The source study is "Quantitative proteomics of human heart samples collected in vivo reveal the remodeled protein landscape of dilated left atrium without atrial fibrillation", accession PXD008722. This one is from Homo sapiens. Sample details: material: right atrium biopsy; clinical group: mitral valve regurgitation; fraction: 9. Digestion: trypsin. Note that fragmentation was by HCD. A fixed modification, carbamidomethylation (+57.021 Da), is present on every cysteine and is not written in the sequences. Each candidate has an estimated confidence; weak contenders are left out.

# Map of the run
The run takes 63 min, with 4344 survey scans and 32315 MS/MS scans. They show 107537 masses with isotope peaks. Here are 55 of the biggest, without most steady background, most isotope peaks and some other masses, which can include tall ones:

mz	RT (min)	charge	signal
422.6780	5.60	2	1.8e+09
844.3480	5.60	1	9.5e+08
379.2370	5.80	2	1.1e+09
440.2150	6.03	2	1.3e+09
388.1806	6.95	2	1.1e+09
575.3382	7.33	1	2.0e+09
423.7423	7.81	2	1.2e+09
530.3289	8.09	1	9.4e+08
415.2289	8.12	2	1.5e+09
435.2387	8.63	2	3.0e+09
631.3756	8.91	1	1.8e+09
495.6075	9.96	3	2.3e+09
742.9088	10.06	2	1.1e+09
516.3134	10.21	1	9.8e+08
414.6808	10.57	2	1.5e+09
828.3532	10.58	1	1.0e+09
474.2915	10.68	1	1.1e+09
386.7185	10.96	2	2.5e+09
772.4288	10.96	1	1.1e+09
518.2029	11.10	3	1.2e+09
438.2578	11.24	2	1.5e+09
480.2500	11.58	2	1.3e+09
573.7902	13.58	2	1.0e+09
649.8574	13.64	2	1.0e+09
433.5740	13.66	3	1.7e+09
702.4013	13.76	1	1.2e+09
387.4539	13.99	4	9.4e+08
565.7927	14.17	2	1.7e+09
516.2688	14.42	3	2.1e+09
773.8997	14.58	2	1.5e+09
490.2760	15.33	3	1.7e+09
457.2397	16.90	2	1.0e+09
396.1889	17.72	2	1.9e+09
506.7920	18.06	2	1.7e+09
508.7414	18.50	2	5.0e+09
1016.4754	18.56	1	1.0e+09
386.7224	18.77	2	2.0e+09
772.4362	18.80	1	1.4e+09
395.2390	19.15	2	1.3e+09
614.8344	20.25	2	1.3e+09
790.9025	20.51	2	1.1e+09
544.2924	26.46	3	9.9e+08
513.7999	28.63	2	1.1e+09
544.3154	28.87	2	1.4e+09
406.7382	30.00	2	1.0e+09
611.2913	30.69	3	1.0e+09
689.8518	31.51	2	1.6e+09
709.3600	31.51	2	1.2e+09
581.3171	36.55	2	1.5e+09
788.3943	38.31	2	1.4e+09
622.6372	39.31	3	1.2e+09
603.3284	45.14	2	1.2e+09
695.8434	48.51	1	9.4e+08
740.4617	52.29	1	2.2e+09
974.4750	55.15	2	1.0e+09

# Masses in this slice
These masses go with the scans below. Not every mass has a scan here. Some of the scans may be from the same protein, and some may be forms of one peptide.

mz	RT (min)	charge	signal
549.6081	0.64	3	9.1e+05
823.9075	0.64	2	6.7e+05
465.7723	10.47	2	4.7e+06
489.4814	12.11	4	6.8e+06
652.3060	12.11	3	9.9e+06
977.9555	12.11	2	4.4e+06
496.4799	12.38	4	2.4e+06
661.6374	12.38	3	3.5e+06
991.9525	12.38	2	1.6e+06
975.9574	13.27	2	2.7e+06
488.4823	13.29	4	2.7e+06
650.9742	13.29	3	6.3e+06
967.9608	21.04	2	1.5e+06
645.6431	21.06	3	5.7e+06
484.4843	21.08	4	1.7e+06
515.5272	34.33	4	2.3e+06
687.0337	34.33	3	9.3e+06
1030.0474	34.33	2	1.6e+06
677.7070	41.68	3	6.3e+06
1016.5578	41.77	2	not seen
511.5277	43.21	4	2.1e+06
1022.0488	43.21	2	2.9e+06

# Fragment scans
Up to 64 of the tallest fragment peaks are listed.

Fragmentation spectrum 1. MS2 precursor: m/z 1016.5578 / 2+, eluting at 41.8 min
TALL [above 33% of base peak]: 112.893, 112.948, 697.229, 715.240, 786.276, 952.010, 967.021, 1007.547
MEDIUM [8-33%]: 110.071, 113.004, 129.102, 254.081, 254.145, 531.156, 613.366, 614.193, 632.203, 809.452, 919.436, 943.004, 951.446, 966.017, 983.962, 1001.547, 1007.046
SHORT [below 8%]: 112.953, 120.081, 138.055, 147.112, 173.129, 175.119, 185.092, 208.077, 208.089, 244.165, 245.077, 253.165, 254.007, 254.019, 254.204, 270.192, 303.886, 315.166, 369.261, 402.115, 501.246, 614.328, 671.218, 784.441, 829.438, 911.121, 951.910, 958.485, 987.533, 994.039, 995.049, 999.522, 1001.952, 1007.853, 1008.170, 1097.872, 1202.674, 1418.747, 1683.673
Candidate: LRITESEEVVSREVSGIK at M+1
Probability: 75%
Alternative assignments: other 25%
Protein: Prelamin-A/C (LMNA, P02545), if the peptide is right
Annotation: y(1)-H2O = 129.102, y(1) = 147.112, b(2)-NH3 = 253.165, b(2) = 270.192, b(5) = 613.366, b(7) = 829.438, b(17)++ = 943.004, b(8) = 958.485, precursor-H2O++ = 1007.046, precursor-NH3++ = 1007.547, y(11) = 1202.674, y(13) = 1418.747

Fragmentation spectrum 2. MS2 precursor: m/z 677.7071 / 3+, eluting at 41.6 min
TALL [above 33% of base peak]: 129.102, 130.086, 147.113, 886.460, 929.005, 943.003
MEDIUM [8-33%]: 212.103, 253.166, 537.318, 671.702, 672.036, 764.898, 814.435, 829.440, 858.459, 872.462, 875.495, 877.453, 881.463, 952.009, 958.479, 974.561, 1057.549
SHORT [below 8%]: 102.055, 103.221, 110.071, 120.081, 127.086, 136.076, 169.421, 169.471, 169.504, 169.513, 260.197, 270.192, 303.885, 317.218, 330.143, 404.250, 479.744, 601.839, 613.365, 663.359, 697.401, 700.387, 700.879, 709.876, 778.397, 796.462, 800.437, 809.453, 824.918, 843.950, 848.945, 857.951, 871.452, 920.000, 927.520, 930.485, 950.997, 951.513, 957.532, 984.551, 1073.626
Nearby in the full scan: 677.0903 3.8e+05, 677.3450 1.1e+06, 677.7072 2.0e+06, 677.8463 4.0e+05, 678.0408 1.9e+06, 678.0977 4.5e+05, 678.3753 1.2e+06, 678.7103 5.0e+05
Candidate: LRITESEEVVSREVSGIK
Probability: 99%
Protein: Prelamin-A/C (LMNA, P02545)
Annotation: E immonium = 102.055, b(2)-NH3++ = 127.086, y(1)-H2O = 129.102, y(1)-NH3 = 130.086, y(1) = 147.113, b(2)-NH3 = 253.166, y(2) = 260.197, b(2) = 270.192, y(3) = 317.218, y(4) = 404.250, b(8)++ = 479.744, y(10)++ = 537.318, y(11)++ = 601.839, b(5) = 613.365, precursor-H2O+++ = 671.702, precursor-NH3+++ = 672.036, y(13)++ = 709.876, b(13)++ = 764.898, b(14)++ = 814.435, y(15)++ = 824.918, b(7) = 829.440, b(15)-H2O++ = 848.945, b(15)++ = 857.951, y(8)-NH3 = 858.459, y(16)-H2O++ = 872.462, y(8) = 875.495, b(16)-H2O++ = 877.453, y(16)++ = 881.463, b(16)++ = 886.460, a(8) = 930.485, b(17)++ = 943.003, y(17)-NH3++ = 950.997, y(9)-NH3 = 957.532, b(8) = 958.479, y(9) = 974.561, b(9) = 1057.549, y(10) = 1073.626

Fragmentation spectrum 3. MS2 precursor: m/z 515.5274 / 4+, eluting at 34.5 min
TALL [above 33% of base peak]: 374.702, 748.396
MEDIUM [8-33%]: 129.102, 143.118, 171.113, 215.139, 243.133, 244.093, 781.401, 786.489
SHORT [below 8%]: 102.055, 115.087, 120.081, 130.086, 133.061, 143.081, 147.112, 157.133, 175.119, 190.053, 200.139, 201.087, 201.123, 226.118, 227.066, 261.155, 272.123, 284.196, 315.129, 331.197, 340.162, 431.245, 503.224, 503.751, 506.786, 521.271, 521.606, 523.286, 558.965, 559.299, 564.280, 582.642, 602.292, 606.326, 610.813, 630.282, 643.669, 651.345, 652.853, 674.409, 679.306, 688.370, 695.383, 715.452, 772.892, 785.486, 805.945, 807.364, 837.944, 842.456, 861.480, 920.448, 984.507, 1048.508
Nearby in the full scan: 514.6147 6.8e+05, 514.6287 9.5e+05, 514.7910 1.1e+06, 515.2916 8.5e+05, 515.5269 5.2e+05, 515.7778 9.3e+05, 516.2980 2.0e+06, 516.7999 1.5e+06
Candidate: LEAALGEAKKQLQDEM(ox)LR
Probability: 99%
Protein: Prelamin-A/C (LMNA, P02545)
Annotation: E immonium = 102.055, internal AA-CO = 115.087, internal AA = 143.081, internal LG-CO = 143.118, internal LG = 171.113, y(1) = 175.119, internal AK = 200.139, internal EA = 201.087, a(2) = 215.139, b(2) = 243.133, internal QD = 244.093, internal EAA = 272.123, y(13)+++ = 521.271, y(13)+++ 13C = 521.606, y(14)+++ = 558.965, y(14)+++ 13C = 559.299, y(4) = 564.280, y(15)+++ = 582.642, y(16)+++ = 606.326, y(10)++ = 652.853, y(5) = 679.306, y(11)++ = 688.370, y(13)-NH3++ = 772.892, y(13)++ = 781.401, y(14)-CH4SO++ = 805.945, y(6) = 807.364, y(14)++ = 837.944, y(7) = 920.448, y(8)-CH4SO = 984.507, y(8) = 1048.508

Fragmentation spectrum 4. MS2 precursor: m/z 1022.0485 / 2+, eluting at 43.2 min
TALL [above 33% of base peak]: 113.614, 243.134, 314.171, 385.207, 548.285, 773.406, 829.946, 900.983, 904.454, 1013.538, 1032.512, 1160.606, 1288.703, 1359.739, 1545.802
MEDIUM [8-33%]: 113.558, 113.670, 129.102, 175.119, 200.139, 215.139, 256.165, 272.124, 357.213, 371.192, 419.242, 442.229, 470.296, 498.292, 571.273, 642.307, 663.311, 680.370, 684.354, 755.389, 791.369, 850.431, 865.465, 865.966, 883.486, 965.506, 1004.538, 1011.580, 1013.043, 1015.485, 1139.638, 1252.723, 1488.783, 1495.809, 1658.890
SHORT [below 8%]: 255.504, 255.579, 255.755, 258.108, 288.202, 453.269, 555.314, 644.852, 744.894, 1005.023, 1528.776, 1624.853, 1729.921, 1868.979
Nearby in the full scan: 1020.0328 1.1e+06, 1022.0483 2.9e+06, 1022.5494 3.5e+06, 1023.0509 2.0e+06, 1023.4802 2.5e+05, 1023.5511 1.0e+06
Relative to scan 3, this peptide measures about 16.00 Da lighter. Shared peaks include scan 3's b(2) and y(1). Shifted by that mass: that scan's y(4) to 548.285, y(5) to 663.311, y(6) to 791.369, y(7) to 904.454, y(8) to 1032.512.
Candidate: LEAALGEAKKQLQDEMLR
Probability: 99%
Protein: Prelamin-A/C (LMNA, P02545)
Annotation: y(1) = 175.119, internal AK = 200.139, a(2) = 215.139, b(2) = 243.134, internal AAL = 256.165, internal GEA = 258.108, internal EAA = 272.124, y(2) = 288.202, b(3) = 314.171, a(4) = 357.213, internal ALGE = 371.192, b(4) = 385.207, y(3) = 419.242, a(5) = 470.296, b(5) = 498.292, y(4) = 548.285, b(6) = 555.314, y(10)++ = 644.852, y(5) = 663.311, y(11)++ = 680.370, b(7) = 684.354, y(12)++ = 744.894, b(8) = 755.389, y(13)++ = 773.406, y(6) = 791.369, y(14)++ = 829.946, y(15)++ = 865.465, y(15)++ 13C = 865.966, b(9) = 883.486, y(16)++ = 900.983, y(7) = 904.454, y(17)++ = 965.506, b(10) = 1011.580, precursor-H2O++ = 1013.043, precursor-NH3++ = 1013.538, y(8)-NH3 = 1015.485, y(8) = 1032.512, b(11) = 1139.638, y(9) = 1160.606, b(12) = 1252.723, y(10) = 1288.703, y(11) = 1359.739, y(12) = 1488.783, b(14) = 1495.809, y(13)-NH3 = 1528.776, y(13) = 1545.802, b(15) = 1624.853, y(14) = 1658.890, y(15) = 1729.921, b(17) = 1868.979

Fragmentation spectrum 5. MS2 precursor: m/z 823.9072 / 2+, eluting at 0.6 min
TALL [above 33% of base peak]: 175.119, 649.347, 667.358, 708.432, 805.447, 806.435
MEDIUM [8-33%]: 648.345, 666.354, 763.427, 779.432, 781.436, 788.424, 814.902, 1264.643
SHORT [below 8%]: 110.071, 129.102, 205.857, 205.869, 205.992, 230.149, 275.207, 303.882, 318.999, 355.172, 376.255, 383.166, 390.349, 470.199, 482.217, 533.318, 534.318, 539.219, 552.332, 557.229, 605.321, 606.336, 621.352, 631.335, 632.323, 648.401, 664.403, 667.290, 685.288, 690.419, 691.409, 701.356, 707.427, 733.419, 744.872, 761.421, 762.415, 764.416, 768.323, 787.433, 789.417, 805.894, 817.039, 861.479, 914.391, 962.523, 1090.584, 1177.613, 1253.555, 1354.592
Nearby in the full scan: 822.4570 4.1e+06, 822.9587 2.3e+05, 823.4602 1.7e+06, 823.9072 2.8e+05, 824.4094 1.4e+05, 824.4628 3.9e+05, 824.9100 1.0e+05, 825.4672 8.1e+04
Candidate: ASSHSSQTQGGGSVTKK
Probability: 90%
Protein: Prelamin-A/C (LMNA, P02545)
Annotation: H immonium = 110.071, y(1)-H2O = 129.102, y(2) = 275.207, a(4) = 355.172, y(3) = 376.255, b(4) = 383.166, b(5) = 470.199, b(6)-H2O = 539.219, b(6) = 557.229, b(7) = 685.288, y(14)++ = 701.356, y(8) = 733.419, y(15)++ = 744.872, b(8)-H2O = 768.323, precursor-H2O++ = 814.902, y(9) = 861.479, b(9) = 914.391, y(10) = 962.523, y(11) = 1090.584, y(12) = 1177.613, b(14)-H2O = 1253.555, y(13) = 1264.643, b(15)-H2O = 1354.592

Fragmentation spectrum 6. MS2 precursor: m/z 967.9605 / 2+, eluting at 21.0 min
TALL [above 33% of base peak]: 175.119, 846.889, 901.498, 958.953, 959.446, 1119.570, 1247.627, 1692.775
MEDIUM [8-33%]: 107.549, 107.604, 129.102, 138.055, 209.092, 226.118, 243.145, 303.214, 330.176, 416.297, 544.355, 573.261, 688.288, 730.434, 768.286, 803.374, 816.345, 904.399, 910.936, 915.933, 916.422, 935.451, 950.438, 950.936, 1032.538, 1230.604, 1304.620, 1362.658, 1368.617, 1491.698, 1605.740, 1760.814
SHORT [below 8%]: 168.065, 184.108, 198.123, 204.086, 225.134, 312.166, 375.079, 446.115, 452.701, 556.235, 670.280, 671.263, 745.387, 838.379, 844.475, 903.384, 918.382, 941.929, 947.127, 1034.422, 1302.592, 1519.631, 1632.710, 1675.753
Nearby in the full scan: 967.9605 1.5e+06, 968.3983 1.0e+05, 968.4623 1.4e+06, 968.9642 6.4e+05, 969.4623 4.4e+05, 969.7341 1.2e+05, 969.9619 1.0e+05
Candidate: NKSNEDQSMGNWQIKR
Probability: 99%
Protein: Prelamin-A/C (LMNA, P02545)
Annotation: y(1) = 175.119, b(2)-H2O = 225.134, b(2)-NH3 = 226.118, b(2) = 243.145, y(2) = 303.214, b(3)-H2O = 312.166, b(3) = 330.176, y(3) = 416.297, y(4) = 544.355, b(5)-NH3 = 556.235, b(5) = 573.261, b(6)-H2O = 670.280, b(6)-NH3 = 671.263, b(6) = 688.288, y(5) = 730.434, y(13)++ = 803.374, b(7) = 816.345, y(14)-NH3++ = 838.379, y(6) = 844.475, y(14)++ = 846.889, y(7) = 901.498, b(8) = 903.384, y(15)++ = 910.936, precursor-H2O++ = 958.953, precursor-NH3++ = 959.446, y(8) = 1032.538, b(9) = 1034.422, y(9) = 1119.570, y(10)-NH3 = 1230.604, y(10) = 1247.627, y(11) = 1362.658, y(12) = 1491.698, b(13) = 1519.631, y(13) = 1605.740, b(14) = 1632.710, y(14)-NH3 = 1675.753, y(14) = 1692.775

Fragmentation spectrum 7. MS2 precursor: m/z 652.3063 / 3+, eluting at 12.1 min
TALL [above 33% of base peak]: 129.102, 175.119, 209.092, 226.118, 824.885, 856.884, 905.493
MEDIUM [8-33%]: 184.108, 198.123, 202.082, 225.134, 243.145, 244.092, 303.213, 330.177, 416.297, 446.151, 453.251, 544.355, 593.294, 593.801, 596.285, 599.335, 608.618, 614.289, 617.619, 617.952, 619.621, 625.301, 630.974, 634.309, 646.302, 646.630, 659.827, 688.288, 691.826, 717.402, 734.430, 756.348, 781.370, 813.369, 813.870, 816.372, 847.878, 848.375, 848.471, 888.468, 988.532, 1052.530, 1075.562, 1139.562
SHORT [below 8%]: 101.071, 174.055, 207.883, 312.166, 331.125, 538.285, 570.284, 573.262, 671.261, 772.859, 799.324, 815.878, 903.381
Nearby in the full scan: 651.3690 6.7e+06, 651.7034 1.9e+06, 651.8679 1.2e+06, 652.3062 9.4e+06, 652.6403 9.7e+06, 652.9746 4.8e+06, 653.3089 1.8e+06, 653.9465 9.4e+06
Against scan 6, this peptide measures about 19.99 Da heavier. Recurring here: scan 6's b(3), b(5), b(6), b(8), y(1), y(2), y(3) and y(4). Shifted by that mass, divided by the ion's charge: that scan's y(8) to 1052.530, y(9) to 1139.562, y(13)++ to 813.369, y(14)++ to 856.884.
Candidate: NKSNEDQSM(ox)GNW(kyn)QIKR
Probability: 90%
Protein: Prelamin-A/C (LMNA, P02545)
Annotation: Q immonium = 101.071, y(1) = 175.119, internal SN = 202.082, b(2)-H2O = 225.134, b(2)-NH3 = 226.118, b(2) = 243.145, internal NE = 244.092, y(2) = 303.213, b(3)-H2O = 312.166, b(3) = 330.177, internal SNE = 331.125, y(3) = 416.297, internal SNED = 446.151, y(7)++ = 453.251, y(9)-CH4SO++ = 538.285, y(4) = 544.355, y(9)++ = 570.284, b(5) = 573.262, y(15)+++ = 614.289, precursor-CH4SO+++ = 630.974, y(10)++ = 634.309, precursor-H2O+++ = 646.302, precursor-NH3+++ = 646.630, y(11)-CH4SO++ = 659.827, b(6)-NH3 = 671.261, b(6) = 688.288, y(11)++ = 691.826, y(5)-NH3 = 717.402, y(5) = 734.430, y(12)++ = 756.348, y(13)-CH4SO++ = 781.370, b(7)-NH3 = 799.324, y(13)++ = 813.369, y(13)++ 13C = 813.870, y(14)-CH4SO++ = 824.885, y(14)-H2O++ = 847.878, y(14)-NH3++ = 848.375, y(6) = 848.471, y(14)++ = 856.884, y(7)-NH3 = 888.468, b(8) = 903.381, y(7) = 905.493, y(8)-CH4SO = 988.532, y(8) = 1052.530, y(9)-CH4SO = 1075.562, y(9) = 1139.562

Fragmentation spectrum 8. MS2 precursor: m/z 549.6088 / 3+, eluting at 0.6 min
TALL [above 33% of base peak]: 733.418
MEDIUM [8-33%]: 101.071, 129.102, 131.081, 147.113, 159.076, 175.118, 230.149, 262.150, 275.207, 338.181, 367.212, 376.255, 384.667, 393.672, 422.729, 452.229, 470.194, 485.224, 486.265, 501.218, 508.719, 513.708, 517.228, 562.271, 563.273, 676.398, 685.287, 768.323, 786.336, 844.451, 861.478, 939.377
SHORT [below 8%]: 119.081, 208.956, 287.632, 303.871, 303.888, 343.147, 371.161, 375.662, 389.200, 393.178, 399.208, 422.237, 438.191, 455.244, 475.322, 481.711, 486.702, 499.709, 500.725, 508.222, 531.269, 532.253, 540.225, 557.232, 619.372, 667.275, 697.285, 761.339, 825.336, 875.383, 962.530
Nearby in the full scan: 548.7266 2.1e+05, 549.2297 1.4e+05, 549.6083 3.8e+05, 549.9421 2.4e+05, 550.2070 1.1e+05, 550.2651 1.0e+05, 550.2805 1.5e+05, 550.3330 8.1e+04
Same neutral mass as scan 5, at another charge and at about the same time. Recurring here: scan 5's b(5), b(6), b(7), y(2), y(3), y(8), y(9) and y(10).
Candidate: ASSHSSQTQGGGSVTKK
Probability: 99%
Protein: Prelamin-A/C (LMNA, P02545)
Annotation: Q immonium = 101.071, y(1)-H2O = 129.102, a(2) = 131.081, y(1) = 147.113, b(2) = 159.076, internal TK = 230.149, y(2) = 275.207, b(7)++ = 343.147, y(8)++ = 367.212, y(3) = 376.255, b(8)-H2O++ = 384.667, b(8)++ = 393.672, y(9)-H2O++ = 422.237, y(9)-NH3++ = 422.729, b(5) = 470.194, y(4) = 475.322, b(6) = 557.232, y(6) = 619.372, b(7)-H2O = 667.275, y(7) = 676.398, b(7) = 685.287, y(8) = 733.418, b(8)-H2O = 768.323, b(8) = 786.336, y(9)-NH3 = 844.451, y(9) = 861.478, y(10) = 962.530

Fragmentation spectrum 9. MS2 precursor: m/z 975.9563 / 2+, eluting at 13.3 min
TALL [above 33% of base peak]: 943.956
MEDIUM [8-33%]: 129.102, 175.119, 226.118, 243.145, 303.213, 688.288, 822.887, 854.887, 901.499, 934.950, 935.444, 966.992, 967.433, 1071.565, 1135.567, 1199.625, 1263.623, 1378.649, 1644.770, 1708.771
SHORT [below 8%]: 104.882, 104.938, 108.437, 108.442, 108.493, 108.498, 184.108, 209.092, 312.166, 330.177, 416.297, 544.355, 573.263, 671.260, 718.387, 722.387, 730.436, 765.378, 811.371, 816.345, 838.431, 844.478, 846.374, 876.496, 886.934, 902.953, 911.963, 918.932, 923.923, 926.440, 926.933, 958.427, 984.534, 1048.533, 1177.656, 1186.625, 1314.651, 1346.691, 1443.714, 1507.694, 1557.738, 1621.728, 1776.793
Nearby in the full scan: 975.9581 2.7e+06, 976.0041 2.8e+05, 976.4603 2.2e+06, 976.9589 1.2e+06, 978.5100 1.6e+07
Relative to scan 7, this peptide measures about 4.00 Da lighter. The peaks in common include that scan's b(2), b(3), b(5), b(6), y(1), y(2), y(3) and y(4). Shifted by that mass: scan 7's y(5) to 730.436, y(6) to 844.478, y(7) to 901.499, y(8) to 1048.533, y(9) to 1135.567.
Candidate: NKSNEDQSM(ox)GNWQIKR
Probability: 99%
Protein: Prelamin-A/C (LMNA, P02545)
Annotation: y(1) = 175.119, b(2)-NH3 = 226.118, b(2) = 243.145, y(2) = 303.213, b(3)-H2O = 312.166, b(3) = 330.177, y(3) = 416.297, y(4) = 544.355, b(5) = 573.263, b(6)-NH3 = 671.260, b(6) = 688.288, y(5) = 730.436, y(13)++ = 811.371, b(7) = 816.345, y(14)-CH4SO++ = 822.887, y(6) = 844.478, y(14)-NH3++ = 846.374, y(14)++ = 854.887, y(15)-CH4SO++ = 886.934, y(7) = 901.499, y(15)++ = 918.932, precursor-CH4SO++ = 943.956, y(8)-CH4SO = 984.534, y(8) = 1048.533, y(9)-CH4SO = 1071.565, y(9) = 1135.567, y(10)-CH4SO = 1199.625, y(10) = 1263.623, y(11)-CH4SO = 1314.651, y(11) = 1378.649, y(12) = 1507.694, y(13)-CH4SO = 1557.738, y(13) = 1621.728, y(14)-CH4SO = 1644.770, y(14) = 1708.771, b(15) = 1776.793

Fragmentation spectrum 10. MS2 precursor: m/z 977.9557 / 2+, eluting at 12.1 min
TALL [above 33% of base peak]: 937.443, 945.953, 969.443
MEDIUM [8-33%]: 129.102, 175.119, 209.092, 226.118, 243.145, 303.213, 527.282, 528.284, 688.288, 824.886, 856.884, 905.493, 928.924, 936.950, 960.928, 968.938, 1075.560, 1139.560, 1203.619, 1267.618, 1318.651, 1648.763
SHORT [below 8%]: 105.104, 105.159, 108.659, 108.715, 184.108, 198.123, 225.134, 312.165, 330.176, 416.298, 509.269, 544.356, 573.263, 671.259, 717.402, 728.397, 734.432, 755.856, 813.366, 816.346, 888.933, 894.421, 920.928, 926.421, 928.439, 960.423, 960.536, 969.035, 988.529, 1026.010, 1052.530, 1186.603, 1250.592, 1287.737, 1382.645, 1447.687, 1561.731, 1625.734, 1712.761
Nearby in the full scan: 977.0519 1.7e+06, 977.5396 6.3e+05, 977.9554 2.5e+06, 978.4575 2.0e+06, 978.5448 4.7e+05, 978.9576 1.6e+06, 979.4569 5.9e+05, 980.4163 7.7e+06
The same neutral mass as scan 7, in a different charge state and at about the same time. Recurring here: scan 7's y(3), y(4), y(5), y(7), y(8), y(9), y(13)++ and y(14)++.
Candidate: NKSNEDQSM(ox)GNW(kyn)QIKR
Probability: 90%
Protein: Prelamin-A/C (LMNA, P02545)
Annotation: y(1) = 175.119, b(2)-H2O = 225.134, b(2)-NH3 = 226.118, b(2) = 243.145, y(2) = 303.213, b(3)-H2O = 312.165, b(3) = 330.176, y(3) = 416.298, y(4) = 544.356, b(5) = 573.263, b(6)-NH3 = 671.259, b(6) = 688.288, y(5)-NH3 = 717.402, y(5) = 734.432, y(13)++ = 813.366, b(7) = 816.346, y(14)-CH4SO++ = 824.886, y(14)++ = 856.884, y(15)-CH4SO++ = 888.933, y(7) = 905.493, y(15)++ = 920.928, precursor-CH4SO++ = 945.953, precursor-NH3++ = 969.443, y(8)-CH4SO = 988.529, y(8) = 1052.530, y(9)-CH4SO = 1075.560, y(9) = 1139.560, y(10)-CH4SO = 1203.619, y(10)-NH3 = 1250.592, y(10) = 1267.618, y(11)-CH4SO = 1318.651, y(11) = 1382.645, y(12)-CH4SO = 1447.687, y(13)-CH4SO = 1561.731, y(13) = 1625.734, y(14)-CH4SO = 1648.763, y(14) = 1712.761

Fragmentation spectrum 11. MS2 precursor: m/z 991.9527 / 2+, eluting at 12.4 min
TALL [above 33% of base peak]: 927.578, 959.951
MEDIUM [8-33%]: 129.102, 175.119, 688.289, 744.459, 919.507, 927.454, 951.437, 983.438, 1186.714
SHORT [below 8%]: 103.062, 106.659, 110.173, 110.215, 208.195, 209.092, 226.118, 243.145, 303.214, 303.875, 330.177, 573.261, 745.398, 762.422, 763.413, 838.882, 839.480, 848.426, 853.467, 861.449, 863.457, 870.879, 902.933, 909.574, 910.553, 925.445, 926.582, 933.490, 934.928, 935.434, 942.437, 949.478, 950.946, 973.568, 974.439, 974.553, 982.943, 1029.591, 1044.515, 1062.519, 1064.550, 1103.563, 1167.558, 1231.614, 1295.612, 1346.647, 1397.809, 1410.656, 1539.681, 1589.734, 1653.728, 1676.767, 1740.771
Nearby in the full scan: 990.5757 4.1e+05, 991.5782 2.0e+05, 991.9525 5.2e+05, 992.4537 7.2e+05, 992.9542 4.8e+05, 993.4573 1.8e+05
Compared with scan 9, this peptide measures about 31.99 Da heavier. Shared peaks include that scan's b(2), b(3), b(5), b(6), y(1) and y(2). Moved by the same mass: scan 9's y(5) to 762.422, y(7) to 933.490, y(9) to 1167.558, y(10) to 1295.612, y(11) to 1410.656.
Candidate: NKSNEDQSM(ox)GNW(diox)QIKR
Probability: 85%
Alternative assignments: other 15%
Protein: Prelamin-A/C (LMNA, P02545)
Annotation: y(1) = 175.119, b(2)-NH3 = 226.118, b(2) = 243.145, y(2) = 303.214, b(3) = 330.177, b(5) = 573.261, b(6) = 688.289, y(5)-NH3 = 745.398, y(5) = 762.422, y(14)-CH4SO++ = 838.882, y(14)++ = 870.879, y(15)-CH4SO++ = 902.933, y(7) = 933.490, y(15)++ = 934.928, y(15)++ 13C = 935.434, precursor-CH4SO++ = 959.951, precursor-H2O++ = 982.943, precursor-NH3++ = 983.438, y(9)-CH4SO = 1103.563, y(9) = 1167.558, y(10)-CH4SO = 1231.614, y(10) = 1295.612, y(11)-CH4SO = 1346.647, y(11) = 1410.656, y(12) = 1539.681, y(13)-CH4SO = 1589.734, y(13) = 1653.728, y(14)-CH4SO = 1676.767, y(14) = 1740.771

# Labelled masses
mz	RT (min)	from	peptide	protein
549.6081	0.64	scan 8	ASSHSSQTQGGGSVTKK	LMNA
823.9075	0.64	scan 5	ASSHSSQTQGGGSVTKK	LMNA
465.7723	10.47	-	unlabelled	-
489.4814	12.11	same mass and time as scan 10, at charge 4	NKSNEDQSM(ox)GNW(kyn)QIKR	LMNA
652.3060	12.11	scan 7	NKSNEDQSM(ox)GNW(kyn)QIKR	LMNA
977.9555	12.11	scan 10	NKSNEDQSM(ox)GNW(kyn)QIKR	LMNA
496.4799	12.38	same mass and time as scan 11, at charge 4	NKSNEDQSM(ox)GNW(diox)QIKR	LMNA
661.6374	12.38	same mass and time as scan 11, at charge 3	NKSNEDQSM(ox)GNW(diox)QIKR	LMNA
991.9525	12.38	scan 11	NKSNEDQSM(ox)GNW(diox)QIKR	LMNA
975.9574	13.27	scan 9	NKSNEDQSM(ox)GNWQIKR	LMNA
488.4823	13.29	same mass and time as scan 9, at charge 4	NKSNEDQSM(ox)GNWQIKR	LMNA
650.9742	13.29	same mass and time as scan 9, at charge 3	NKSNEDQSM(ox)GNWQIKR	LMNA
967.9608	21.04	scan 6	NKSNEDQSMGNWQIKR	LMNA
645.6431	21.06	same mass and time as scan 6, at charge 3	NKSNEDQSMGNWQIKR	LMNA
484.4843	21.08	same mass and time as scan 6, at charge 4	NKSNEDQSMGNWQIKR	LMNA
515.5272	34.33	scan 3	LEAALGEAKKQLQDEM(ox)LR	LMNA
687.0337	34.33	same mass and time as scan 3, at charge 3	LEAALGEAKKQLQDEM(ox)LR	LMNA
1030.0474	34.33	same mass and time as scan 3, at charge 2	LEAALGEAKKQLQDEM(ox)LR	LMNA
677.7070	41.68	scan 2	LRITESEEVVSREVSGIK	LMNA
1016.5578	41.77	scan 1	LRITESEEVVSREVSGIK at M+1 (uncertain)	LMNA, if the peptide is right
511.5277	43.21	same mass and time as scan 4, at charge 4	LEAALGEAKKQLQDEMLR	LMNA
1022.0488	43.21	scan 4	LEAALGEAKKQLQDEMLR	LMNA

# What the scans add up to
- Scans 2, 3, 4, 5, 6, 7, 8, 9, 10 and 11: 4 peptides of Prelamin-A/C (LMNA, P02545). These scans cover residues 61-78, 172-189, 402-418 and 456-471 of its 664 residues. Scan 1 may belong here too.